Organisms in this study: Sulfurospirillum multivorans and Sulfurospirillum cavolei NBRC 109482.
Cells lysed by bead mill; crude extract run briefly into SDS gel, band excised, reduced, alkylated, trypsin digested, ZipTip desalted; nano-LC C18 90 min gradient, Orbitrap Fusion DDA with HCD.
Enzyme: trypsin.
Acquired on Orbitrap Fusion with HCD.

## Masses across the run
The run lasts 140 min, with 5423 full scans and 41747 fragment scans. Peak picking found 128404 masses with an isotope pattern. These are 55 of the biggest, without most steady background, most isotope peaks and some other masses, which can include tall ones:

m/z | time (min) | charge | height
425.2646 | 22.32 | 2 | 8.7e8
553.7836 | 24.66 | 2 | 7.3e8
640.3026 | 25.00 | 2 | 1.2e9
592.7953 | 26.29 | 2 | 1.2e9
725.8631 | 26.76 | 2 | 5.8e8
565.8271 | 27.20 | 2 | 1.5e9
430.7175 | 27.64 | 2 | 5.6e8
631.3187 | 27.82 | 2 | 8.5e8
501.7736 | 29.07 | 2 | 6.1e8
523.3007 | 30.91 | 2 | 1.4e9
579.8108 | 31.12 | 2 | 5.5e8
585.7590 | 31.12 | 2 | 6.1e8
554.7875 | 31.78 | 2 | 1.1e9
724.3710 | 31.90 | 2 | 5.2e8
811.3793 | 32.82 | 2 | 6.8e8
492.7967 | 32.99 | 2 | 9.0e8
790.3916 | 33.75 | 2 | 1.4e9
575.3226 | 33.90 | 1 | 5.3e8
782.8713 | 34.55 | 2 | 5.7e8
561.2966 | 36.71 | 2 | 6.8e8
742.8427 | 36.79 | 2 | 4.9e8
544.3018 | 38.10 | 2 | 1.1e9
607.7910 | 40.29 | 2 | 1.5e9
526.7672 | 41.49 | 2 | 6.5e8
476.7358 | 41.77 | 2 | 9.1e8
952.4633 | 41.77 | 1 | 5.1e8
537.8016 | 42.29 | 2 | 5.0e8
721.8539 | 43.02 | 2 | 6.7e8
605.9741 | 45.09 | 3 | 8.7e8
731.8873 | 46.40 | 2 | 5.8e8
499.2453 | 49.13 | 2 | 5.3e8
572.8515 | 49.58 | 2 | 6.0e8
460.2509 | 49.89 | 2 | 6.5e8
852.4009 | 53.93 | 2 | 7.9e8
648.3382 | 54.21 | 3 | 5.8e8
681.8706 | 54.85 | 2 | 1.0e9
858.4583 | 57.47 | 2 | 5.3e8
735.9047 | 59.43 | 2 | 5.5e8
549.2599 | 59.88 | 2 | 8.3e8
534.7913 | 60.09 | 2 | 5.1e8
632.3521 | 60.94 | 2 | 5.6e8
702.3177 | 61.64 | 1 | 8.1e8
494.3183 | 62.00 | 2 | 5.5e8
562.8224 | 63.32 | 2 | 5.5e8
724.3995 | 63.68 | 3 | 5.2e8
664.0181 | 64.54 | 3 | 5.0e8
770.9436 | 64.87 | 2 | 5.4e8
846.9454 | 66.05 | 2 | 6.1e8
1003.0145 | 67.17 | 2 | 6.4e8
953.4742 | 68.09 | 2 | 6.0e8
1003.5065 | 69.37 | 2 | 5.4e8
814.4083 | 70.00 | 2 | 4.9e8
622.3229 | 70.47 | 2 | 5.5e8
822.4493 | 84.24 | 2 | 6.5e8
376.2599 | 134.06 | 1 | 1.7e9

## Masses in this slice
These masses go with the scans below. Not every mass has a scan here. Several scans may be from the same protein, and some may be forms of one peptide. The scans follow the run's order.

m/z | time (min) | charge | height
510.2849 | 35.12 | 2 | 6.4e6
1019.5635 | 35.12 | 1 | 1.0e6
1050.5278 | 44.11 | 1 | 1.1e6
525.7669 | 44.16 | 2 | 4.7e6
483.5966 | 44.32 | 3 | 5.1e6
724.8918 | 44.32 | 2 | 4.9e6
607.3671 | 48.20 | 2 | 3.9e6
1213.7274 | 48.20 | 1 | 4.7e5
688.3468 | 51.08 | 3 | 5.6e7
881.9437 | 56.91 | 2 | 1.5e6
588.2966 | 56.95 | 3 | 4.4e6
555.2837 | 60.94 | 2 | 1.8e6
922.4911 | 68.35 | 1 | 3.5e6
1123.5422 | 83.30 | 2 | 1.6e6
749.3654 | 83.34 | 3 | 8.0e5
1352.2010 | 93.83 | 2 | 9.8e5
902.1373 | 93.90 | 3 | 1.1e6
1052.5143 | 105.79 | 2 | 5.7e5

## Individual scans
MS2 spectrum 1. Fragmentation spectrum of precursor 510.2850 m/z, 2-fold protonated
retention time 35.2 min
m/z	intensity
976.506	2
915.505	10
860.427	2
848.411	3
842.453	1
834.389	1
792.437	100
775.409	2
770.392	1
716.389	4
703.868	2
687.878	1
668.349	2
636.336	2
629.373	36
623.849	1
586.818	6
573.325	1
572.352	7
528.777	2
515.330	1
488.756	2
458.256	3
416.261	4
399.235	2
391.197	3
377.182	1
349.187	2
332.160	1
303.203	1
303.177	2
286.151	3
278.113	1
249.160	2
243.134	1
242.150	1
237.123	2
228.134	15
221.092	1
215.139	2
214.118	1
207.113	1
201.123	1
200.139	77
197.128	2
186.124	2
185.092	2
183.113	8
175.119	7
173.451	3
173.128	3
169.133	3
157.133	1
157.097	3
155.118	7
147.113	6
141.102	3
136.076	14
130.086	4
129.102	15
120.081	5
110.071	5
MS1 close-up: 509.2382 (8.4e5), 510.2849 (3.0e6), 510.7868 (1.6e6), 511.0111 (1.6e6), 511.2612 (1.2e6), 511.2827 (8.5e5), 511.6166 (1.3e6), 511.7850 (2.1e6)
Peptide candidates:
  NIYGGVIQR | 0.99
Protein: Lipoprotein (SMUL_0020, A0AA86AKR9)
Labelled peaks: 175.119 -> y1 +R, 303.177 -> y2 +Q, 416.261 -> y3 +I, 515.330 -> y4 +V, 572.352 -> y5 +G, 629.373 -> y6 +G, 792.437 -> y7 +Y, 228.134 -> b2 +NI, 391.197 -> b3 +Y, 286.151 -> y2-NH3, 399.235 -> y3-NH3, 775.409 -> y7-NH3, 200.139 -> a2, 129.102 -> internal GV-CO, 157.097 -> internal GV, 214.118 -> internal GGV, 221.092 -> internal YG, 242.150 -> internal IQ, 278.113 -> internal YGG, 377.182 -> internal YGGV, 136.076 -> Y immonium

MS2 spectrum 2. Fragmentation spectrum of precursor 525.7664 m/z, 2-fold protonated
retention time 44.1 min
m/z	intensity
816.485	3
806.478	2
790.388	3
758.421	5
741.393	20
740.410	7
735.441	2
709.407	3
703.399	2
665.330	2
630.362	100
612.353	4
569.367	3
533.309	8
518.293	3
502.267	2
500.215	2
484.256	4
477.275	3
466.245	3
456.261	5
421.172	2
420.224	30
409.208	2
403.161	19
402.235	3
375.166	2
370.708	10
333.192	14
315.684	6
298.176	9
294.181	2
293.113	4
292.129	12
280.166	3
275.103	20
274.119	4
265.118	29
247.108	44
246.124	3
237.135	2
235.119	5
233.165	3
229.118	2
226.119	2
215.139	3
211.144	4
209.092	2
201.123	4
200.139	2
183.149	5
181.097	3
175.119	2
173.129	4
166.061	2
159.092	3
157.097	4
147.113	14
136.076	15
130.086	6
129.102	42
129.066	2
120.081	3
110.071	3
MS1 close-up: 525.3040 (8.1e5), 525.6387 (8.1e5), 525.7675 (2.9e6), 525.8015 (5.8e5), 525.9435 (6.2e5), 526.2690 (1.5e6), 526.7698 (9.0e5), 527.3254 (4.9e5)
Peptide candidates:
  EYQPLSWK | 0.99
Protein: Lipoprotein (SMUL_0020, A0AA86AKR9)
Labelled peaks: 147.113 -> y1 +K, 333.192 -> y2 +W, 420.224 -> y3 +S, 533.309 -> y4 +L, 630.362 -> y5 +P, 315.684 -> y5++, 758.421 -> y6 +Q, 293.113 -> b2 +EY, 421.172 -> b3 +Q, 129.102 -> y1-H2O, 130.086 -> y1-NH3, 612.353 -> y5-H2O, 740.410 -> y6-H2O, 741.393 -> y6-NH3, 370.708 -> y6-H2O++, 275.103 -> b2-H2O, 403.161 -> b3-H2O, 500.215 -> b4-H2O, 265.118 -> a2, 173.129 -> internal LS-CO, 183.149 -> internal PL-CO, 201.123 -> internal LS, 211.144 -> internal PL, 226.119 -> internal QP, 246.124 -> internal SW-CO, 274.119 -> internal SW, 280.166 -> internal PLS-H2O, 292.129 -> internal YQ, 298.176 -> internal PLS, 484.256 -> internal PLSW, 502.267 -> internal YQPL, 136.076 -> Y immonium, 159.092 -> W immonium

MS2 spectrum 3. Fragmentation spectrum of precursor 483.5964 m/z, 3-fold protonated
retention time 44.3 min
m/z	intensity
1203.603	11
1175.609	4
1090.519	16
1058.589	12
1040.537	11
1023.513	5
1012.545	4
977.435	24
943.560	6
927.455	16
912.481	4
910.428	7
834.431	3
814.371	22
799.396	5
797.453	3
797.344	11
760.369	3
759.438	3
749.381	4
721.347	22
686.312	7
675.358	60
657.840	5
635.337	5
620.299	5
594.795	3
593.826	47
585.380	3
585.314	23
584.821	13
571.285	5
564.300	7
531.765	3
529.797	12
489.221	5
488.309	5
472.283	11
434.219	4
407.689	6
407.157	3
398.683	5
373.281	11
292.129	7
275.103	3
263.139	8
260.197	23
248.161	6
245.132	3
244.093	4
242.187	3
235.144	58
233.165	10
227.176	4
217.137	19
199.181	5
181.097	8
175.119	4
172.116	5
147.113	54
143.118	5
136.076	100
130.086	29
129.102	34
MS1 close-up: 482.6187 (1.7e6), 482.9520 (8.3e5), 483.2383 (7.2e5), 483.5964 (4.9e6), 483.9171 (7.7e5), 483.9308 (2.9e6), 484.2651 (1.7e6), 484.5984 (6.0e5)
Peptide candidates:
  VYQDAIRDDILK | 0.99
Protein: Lipoprotein (SMUL_0020, A0AA86AKR9)
Labelled peaks: 147.113 -> y1 +K, 260.197 -> y2 +L, 373.281 -> y3 +I, 488.309 -> y4 +D, 759.438 -> y6 +RD, 943.560 -> y8 +AI, 472.283 -> y8++, 1058.589 -> y9 +D, 529.797 -> y9++, 593.826 -> y10++ +Q, 675.358 -> y11++ +Y, 263.139 -> b2 +VY, 129.102 -> y1-H2O, 130.086 -> y1-NH3, 242.187 -> y2-H2O, 584.821 -> y10-H2O++, 245.132 -> b2-H2O, 235.144 -> a2, 199.181 -> internal IL-CO, 227.176 -> internal IL, 244.093 -> internal QD, 292.129 -> internal YQ, 407.157 -> internal YQD, 136.076 -> Y immonium

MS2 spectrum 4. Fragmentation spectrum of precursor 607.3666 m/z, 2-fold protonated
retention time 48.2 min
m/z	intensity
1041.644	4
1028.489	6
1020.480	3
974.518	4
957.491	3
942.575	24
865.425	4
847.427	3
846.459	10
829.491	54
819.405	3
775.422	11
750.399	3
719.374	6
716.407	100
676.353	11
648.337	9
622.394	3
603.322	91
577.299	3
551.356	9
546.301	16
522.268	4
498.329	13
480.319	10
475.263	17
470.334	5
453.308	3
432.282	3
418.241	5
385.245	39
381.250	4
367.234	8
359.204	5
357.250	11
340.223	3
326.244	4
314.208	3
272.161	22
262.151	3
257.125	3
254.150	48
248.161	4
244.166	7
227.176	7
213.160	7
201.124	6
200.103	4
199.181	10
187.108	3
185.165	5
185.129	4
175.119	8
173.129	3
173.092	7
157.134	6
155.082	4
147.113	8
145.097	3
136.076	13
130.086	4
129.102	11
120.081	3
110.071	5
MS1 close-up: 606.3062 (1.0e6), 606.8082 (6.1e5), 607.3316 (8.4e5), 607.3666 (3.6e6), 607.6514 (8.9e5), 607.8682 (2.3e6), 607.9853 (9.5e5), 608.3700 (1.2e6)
Peptide candidates:
  ATVLIIGAGGVSR | 0.99
Protein: Saccharopine dehydrogenase, putative (SMUL_2982, A0AA86AR64)
Labelled peaks: 175.119 -> y1 +R, 262.151 -> y2 +S, 418.241 -> y4 +GV, 475.263 -> y5 +G, 546.301 -> y6 +A, 603.322 -> y7 +G, 716.407 -> y8 +I, 829.491 -> y9 +I, 942.575 -> y10 +L, 1041.644 -> y11 +V, 173.092 -> b2 +AT, 272.161 -> b3 +V, 385.245 -> b4 +L, 498.329 -> b5 +I, 155.082 -> b2-H2O, 254.150 -> b3-H2O, 367.234 -> b4-H2O, 480.319 -> b5-H2O, 145.097 -> a2, 244.166 -> a3, 357.250 -> a4, 470.334 -> a5, 173.129 -> internal TV-CO, 185.165 -> internal VL-CO, 187.108 -> internal VS, 199.181 -> internal LI-CO, 201.124 -> internal TV, 213.160 -> internal VL, 227.176 -> internal LI, 314.208 -> internal TVL, 326.244 -> internal VLI
Likely co-fragmented peptide: KSTPYAAQQAVEDALTK [z=3] - 147.113 -> y1, 248.161 -> y2, 432.282 -> y4, 577.299 -> b5, 648.337 -> b6, 676.353 -> y6, 719.374 -> b7, 775.422 -> y7, 846.459 -> y8, 847.427 -> b8, 974.518 -> y9

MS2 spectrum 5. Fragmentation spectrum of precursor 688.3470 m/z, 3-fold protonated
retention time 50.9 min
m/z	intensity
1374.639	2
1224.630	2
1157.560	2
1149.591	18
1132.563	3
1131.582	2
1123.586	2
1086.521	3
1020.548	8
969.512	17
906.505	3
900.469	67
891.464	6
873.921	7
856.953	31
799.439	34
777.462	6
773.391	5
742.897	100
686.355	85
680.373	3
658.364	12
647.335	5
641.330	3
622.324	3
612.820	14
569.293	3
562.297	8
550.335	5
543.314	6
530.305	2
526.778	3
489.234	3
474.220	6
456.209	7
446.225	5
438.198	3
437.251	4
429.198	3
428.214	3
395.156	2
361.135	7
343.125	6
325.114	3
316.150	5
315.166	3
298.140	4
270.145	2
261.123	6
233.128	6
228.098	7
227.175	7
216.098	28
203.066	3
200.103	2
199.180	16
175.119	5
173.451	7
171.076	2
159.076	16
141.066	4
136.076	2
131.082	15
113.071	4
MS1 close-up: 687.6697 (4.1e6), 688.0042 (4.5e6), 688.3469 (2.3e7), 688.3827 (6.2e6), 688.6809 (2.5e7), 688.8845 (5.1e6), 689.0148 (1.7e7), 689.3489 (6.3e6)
Peptide candidates:
  TNVPYLDTANYEHPDLAK isolated at M+2 | 0.70
Protein: Saccharopine dehydrogenase, putative (SMUL_2982, A0AA86AR64), if the peptide is right
Labelled peaks: 543.314 -> y5, 680.373 -> y6 +H, 1086.521 -> y9 +NYE, 1157.560 -> y10 +A, 873.921 -> y15++, 216.098 -> b2 +TN, 315.166 -> b3 +V, 298.140 -> b3-NH3, 136.076 -> Y immonium

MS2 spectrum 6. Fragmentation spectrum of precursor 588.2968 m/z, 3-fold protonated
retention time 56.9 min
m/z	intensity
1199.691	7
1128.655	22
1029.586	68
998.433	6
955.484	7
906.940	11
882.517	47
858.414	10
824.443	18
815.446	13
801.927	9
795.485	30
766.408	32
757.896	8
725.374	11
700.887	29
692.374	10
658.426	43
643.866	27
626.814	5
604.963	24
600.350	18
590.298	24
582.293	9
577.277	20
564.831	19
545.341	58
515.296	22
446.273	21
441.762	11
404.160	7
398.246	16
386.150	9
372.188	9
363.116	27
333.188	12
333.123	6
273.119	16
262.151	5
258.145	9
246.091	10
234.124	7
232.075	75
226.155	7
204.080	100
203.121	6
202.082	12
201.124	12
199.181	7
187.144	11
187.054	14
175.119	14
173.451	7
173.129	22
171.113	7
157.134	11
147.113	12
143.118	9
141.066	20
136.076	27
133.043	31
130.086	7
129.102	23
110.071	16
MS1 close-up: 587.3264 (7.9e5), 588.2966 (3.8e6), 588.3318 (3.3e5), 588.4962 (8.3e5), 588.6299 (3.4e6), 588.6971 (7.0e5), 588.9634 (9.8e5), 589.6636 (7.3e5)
Peptide candidates:
  C(cam)AMNSAVFSHIVLASR | 0.99
Protein: Saccharopine dehydrogenase, putative (SMUL_2982, A0AA86AR64)
Labelled peaks: 175.119 -> y1 +R, 262.151 -> y2 +S, 333.188 -> y3 +A, 446.273 -> y4 +L, 545.341 -> y5 +V, 658.426 -> y6 +I, 795.485 -> y7 +H, 398.246 -> y7++, 882.517 -> y8 +S, 441.762 -> y8++, 1029.586 -> y9 +F, 515.296 -> y9++, 1128.655 -> y10 +V, 564.831 -> y10++, 1199.691 -> y11 +A, 600.350 -> y11++, 643.866 -> y12++ +S, 700.887 -> y13++ +N, 766.408 -> y14++ +M, 801.927 -> y15++ +A, 232.075 -> b2 +C(cam)A, 363.116 -> b3 +M, 692.374 -> y13-NH3++, 757.896 -> y14-NH3++, 133.043 -> a1, 204.080 -> a2, 582.293 -> parent-H2O+++, 143.118 -> internal AV-CO, 171.113 -> internal AV, 202.082 -> internal NS, 246.091 -> internal MN, 258.145 -> internal SAV, 273.119 -> internal NSA, 333.123 -> internal MNS, 372.188 -> internal NSAV, 404.160 -> internal AMNS, 110.071 -> H immonium

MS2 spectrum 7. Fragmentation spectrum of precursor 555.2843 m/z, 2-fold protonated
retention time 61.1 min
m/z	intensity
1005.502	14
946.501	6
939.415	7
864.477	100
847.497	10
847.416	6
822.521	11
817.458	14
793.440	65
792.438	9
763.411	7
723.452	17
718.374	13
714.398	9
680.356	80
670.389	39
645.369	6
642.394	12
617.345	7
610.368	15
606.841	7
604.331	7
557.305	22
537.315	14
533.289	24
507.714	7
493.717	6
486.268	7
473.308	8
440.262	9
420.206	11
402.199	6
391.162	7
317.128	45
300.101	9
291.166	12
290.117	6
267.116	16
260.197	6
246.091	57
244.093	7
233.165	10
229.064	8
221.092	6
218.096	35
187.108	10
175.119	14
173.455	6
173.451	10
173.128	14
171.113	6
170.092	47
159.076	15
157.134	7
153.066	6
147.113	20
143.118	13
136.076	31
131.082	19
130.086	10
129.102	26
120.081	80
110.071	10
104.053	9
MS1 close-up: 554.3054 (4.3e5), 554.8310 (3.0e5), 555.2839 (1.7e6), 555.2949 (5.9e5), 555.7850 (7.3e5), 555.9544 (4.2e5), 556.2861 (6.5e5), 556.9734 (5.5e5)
Peptide candidates:
  NMAIFLNMR | 0.99
Protein: Lipoprotein (SMUL_0020, A0AA86AKR9)
Labelled peaks: 175.119 -> y1 +R, 420.206 -> y3 +NM, 533.289 -> y4 +L, 680.356 -> y5 +F, 793.440 -> y6 +I, 864.477 -> y7 +A, 246.091 -> b2 +NM, 317.128 -> b3 +A, 229.064 -> b2-NH3, 300.101 -> b3-NH3, 218.096 -> a2, 104.053 -> M immonium, 120.081 -> F immonium
Likely co-fragmented peptide: SAMYGADFVIHAAALK [z=3] - 147.113 -> y1, 159.076 -> b2, 260.197 -> y2, 290.117 -> b3, 473.308 -> y5, 610.368 -> y6, 723.452 -> y7, 822.521 -> y8

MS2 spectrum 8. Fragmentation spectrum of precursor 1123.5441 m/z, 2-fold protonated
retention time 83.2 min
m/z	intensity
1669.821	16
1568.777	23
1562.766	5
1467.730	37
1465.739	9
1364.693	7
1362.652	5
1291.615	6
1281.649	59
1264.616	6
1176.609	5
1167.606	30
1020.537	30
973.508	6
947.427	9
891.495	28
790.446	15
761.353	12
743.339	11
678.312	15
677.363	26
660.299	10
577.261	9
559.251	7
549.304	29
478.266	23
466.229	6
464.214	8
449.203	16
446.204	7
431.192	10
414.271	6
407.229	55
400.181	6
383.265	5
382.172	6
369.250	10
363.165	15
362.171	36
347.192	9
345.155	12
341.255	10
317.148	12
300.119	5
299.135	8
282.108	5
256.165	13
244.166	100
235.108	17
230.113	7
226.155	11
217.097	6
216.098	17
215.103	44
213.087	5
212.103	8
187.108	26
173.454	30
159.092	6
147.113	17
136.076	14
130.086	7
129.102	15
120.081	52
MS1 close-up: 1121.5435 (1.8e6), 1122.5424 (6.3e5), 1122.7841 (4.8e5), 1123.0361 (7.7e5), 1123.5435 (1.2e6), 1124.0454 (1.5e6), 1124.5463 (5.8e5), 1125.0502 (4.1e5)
Peptide candidates:
  DVFSQTTWNFETLQAAYPK | 0.99
Protein: Lipoprotein (SMUL_0020, A0AA86AKR9)
Labelled peaks: 147.113 -> y1 +K, 244.166 -> y2 +P, 407.229 -> y3 +Y, 478.266 -> y4 +A, 549.304 -> y5 +A, 677.363 -> y6 +Q, 790.446 -> y7 +L, 891.495 -> y8 +T, 1020.537 -> y9 +E, 1167.606 -> y10 +F, 1281.649 -> y11 +N, 1467.730 -> y12 +W, 1568.777 -> y13 +T, 1669.821 -> y14 +T, 215.103 -> b2 +DV, 362.171 -> b3 +F, 449.203 -> b4 +S, 577.261 -> b5 +Q, 678.312 -> b6 +T, 129.102 -> y1-H2O, 130.086 -> y1-NH3, 226.155 -> y2-H2O, 1264.616 -> y11-NH3, 431.192 -> b4-H2O, 559.251 -> b5-H2O, 660.299 -> b6-H2O, 761.353 -> b7-H2O, 947.427 -> b8-H2O, 187.108 -> a2, 212.103 -> internal QT-H2O, 216.098 -> internal SQ, 217.097 -> internal FS-H2O, 230.113 -> internal QT, 235.108 -> internal FS, 299.135 -> internal SQT-H2O, 317.148 -> internal SQT, 345.155 -> internal FSQ-H2O, 363.165 -> internal FSQ, 464.214 -> internal FSQT, 120.081 -> F immonium, 136.076 -> Y immonium, 159.092 -> W immonium

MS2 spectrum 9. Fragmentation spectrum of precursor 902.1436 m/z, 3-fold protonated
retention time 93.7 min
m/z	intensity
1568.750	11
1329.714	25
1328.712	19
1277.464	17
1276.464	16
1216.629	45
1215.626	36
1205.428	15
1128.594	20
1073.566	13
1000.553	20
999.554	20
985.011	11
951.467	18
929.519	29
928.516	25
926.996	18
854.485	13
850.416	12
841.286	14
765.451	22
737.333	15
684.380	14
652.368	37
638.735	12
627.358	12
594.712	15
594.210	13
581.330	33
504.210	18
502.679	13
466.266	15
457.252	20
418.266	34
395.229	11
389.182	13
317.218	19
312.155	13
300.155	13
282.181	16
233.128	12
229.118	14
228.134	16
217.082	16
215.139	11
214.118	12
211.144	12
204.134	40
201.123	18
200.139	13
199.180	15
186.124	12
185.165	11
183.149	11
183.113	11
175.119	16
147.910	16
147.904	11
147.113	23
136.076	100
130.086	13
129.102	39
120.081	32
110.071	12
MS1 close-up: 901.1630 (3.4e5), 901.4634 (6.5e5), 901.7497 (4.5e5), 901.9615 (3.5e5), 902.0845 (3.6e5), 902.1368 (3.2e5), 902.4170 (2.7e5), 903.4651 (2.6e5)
Peptide candidates:
  VNPALVMNIALPYQDLTIMDAC(cam)IK isolated at M+1 | 0.50
Protein: Saccharopine dehydrogenase, putative (SMUL_2982, A0AA86AR64), if the peptide is right
Labelled peaks: 147.113 -> y1 +K, 737.333 -> y6, 850.416 -> y7 +I, 951.467 -> y8 +T, 214.118 -> b2 +VN, 129.102 -> y1-H2O, 130.086 -> y1-NH3, 186.124 -> a2, 136.076 -> Y immonium

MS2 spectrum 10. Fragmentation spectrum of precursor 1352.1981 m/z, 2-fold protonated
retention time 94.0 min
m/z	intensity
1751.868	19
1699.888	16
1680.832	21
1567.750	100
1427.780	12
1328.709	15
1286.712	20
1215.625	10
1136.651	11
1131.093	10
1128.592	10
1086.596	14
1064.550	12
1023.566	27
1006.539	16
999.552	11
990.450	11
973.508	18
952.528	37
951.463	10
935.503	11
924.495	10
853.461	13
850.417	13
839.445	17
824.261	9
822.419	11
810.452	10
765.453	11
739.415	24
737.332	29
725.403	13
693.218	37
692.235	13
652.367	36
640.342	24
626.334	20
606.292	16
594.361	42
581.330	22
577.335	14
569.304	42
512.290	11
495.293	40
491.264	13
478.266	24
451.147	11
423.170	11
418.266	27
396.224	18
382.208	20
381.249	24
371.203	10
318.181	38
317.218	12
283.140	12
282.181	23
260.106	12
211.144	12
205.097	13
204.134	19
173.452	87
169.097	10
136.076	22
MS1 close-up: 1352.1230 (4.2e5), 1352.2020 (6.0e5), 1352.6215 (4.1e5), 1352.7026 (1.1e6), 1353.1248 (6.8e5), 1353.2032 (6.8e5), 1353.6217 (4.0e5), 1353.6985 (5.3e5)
Peptide candidates:
  VNPALVMNIALPYQDLTIMDAC(cam)IK | 0.99
Protein: Saccharopine dehydrogenase, putative (SMUL_2982, A0AA86AR64)
Labelled peaks: 491.264 -> y4, 606.292 -> y5 +D, 737.332 -> y6 +M, 850.417 -> y7 +I, 951.463 -> y8 +T, 1064.550 -> y9 +L, 1567.750 -> y13, 1680.832 -> y14 +L, 1751.868 -> y15 +A, 382.208 -> b4, 495.293 -> b5 +L, 594.361 -> b6 +V, 725.403 -> b7 +M, 839.445 -> b8 +N, 952.528 -> b9 +I, 1023.566 -> b10 +A, 1136.651 -> b11 +L, 478.266 -> b5-NH3, 577.335 -> b6-NH3, 822.419 -> b8-NH3, 935.503 -> b9-NH3, 1006.539 -> b10-NH3, 169.097 -> internal PA, 211.144 -> internal LP, 282.181 -> internal PAL, 283.140 -> internal NPA, 381.249 -> internal PALV, 396.224 -> internal NPAL, 512.290 -> internal PALVM, 626.334 -> internal PALVMN, 136.076 -> Y immonium
Likely co-fragmented peptide: QMYDGDMYGSGAVLSEAYIAYTIGK [z=2] - 204.134 -> y2, 260.106 -> b2, 317.218 -> y3, 418.266 -> y4, 423.170 -> b3, 581.330 -> y5, 652.367 -> y6, 765.453 -> y7, 999.552 -> y9, 1128.592 -> y10, 1215.625 -> y11, 1328.709 -> y12, 1427.780 -> y13, 1699.888 -> y17

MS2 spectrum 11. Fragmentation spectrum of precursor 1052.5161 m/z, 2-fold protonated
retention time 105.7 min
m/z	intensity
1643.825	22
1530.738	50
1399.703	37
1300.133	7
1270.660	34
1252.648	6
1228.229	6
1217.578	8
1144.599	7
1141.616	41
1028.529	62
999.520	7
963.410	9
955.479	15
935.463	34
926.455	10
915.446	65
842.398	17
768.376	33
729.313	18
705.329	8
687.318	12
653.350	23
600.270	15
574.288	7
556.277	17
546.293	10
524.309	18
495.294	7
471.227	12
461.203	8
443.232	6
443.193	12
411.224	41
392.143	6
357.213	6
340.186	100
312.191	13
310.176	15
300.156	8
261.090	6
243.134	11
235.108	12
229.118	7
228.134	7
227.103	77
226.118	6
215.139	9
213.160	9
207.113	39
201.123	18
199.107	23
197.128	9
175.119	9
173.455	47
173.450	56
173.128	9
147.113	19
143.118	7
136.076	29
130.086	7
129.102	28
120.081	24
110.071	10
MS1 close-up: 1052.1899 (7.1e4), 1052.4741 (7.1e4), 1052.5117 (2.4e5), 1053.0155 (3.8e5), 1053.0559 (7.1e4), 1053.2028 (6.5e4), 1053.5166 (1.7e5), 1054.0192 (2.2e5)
Peptide candidates:
  SFPELMEELLFDEITYK | 0.99
Protein: Lipoprotein (SMUL_0020, A0AA86AKR9)
Labelled peaks: 147.113 -> y1 +K, 310.176 -> y2 +Y, 411.224 -> y3 +T, 524.309 -> y4 +I, 653.350 -> y5 +E, 768.376 -> y6 +D, 915.446 -> y7 +F, 1028.529 -> y8 +L, 1141.616 -> y9 +L, 1270.660 -> y10 +E, 1399.703 -> y11 +E, 1530.738 -> y12 +M, 1643.825 -> y13 +L, 935.463 -> y15++ +PE, 235.108 -> b2 +SF, 461.203 -> b4 +PE, 574.288 -> b5 +L, 705.329 -> b6 +M, 963.410 -> b8 +EE, 129.102 -> y1-H2O, 130.086 -> y1-NH3, 1252.648 -> y10-H2O, 926.455 -> y15-H2O++, 443.193 -> b4-H2O, 556.277 -> b5-H2O, 687.318 -> b6-H2O, 207.113 -> a2, 546.293 -> a5, 197.128 -> internal IT-H2O, 199.107 -> internal PE-CO, 215.139 -> internal IT, 227.103 -> internal PE, 243.134 -> internal EL, 261.090 -> internal ME, 340.186 -> internal PEL, 392.143 -> internal FDE, 471.227 -> internal PELM, 600.270 -> internal PELME, 729.313 -> internal PELMEE, 120.081 -> F immonium, 136.076 -> Y immonium

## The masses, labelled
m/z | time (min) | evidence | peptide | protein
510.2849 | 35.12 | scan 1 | NIYGGVIQR | Lipoprotein (A0AA86AKR9)
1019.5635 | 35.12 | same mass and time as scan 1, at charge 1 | NIYGGVIQR | Lipoprotein (A0AA86AKR9)
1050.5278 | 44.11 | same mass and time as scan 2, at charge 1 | EYQPLSWK | Lipoprotein (A0AA86AKR9)
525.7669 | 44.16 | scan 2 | EYQPLSWK | Lipoprotein (A0AA86AKR9)
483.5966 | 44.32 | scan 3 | VYQDAIRDDILK | Lipoprotein (A0AA86AKR9)
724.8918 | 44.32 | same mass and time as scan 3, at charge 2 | VYQDAIRDDILK | Lipoprotein (A0AA86AKR9)
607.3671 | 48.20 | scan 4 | ATVLIIGAGGVSR | Saccharopine dehydrogenase, putative (A0AA86AR64)
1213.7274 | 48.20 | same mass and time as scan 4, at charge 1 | ATVLIIGAGGVSR | Saccharopine dehydrogenase, putative (A0AA86AR64)
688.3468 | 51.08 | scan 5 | TNVPYLDTANYEHPDLAK isolated at M+2 (uncertain) | Saccharopine dehydrogenase, putative (A0AA86AR64), if the peptide is right
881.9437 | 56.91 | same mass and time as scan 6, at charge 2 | C(cam)AMNSAVFSHIVLASR | Saccharopine dehydrogenase, putative (A0AA86AR64)
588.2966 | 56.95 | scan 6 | C(cam)AMNSAVFSHIVLASR | Saccharopine dehydrogenase, putative (A0AA86AR64)
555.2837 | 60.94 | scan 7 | NMAIFLNMR | Lipoprotein (A0AA86AKR9)
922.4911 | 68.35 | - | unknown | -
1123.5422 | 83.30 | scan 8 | DVFSQTTWNFETLQAAYPK | Lipoprotein (A0AA86AKR9)
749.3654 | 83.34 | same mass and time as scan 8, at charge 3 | DVFSQTTWNFETLQAAYPK | Lipoprotein (A0AA86AKR9)
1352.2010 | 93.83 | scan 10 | VNPALVMNIALPYQDLTIMDAC(cam)IK | Saccharopine dehydrogenase, putative (A0AA86AR64)
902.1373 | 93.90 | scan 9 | VNPALVMNIALPYQDLTIMDAC(cam)IK isolated at M+1 (uncertain) | Saccharopine dehydrogenase, putative (A0AA86AR64), if the peptide is right
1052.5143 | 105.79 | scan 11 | SFPELMEELLFDEITYK | Lipoprotein (A0AA86AKR9)

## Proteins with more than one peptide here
- Scans 1, 2, 3, 7, 8 and 11: 6 peptides of Lipoprotein (SMUL_0020, A0AA86AKR9). These scans cover residues 35-46, 53-60, 87-95, 129-147 and 192-217 of its 221 residues.
- Scans 4, 6 and 10: 3 peptides of Saccharopine dehydrogenase, putative (SMUL_2982, A0AA86AR64). These scans cover residues 2-14, 20-35 and 75-98 of its 404 residues. Scans 5 and 9 may belong here too.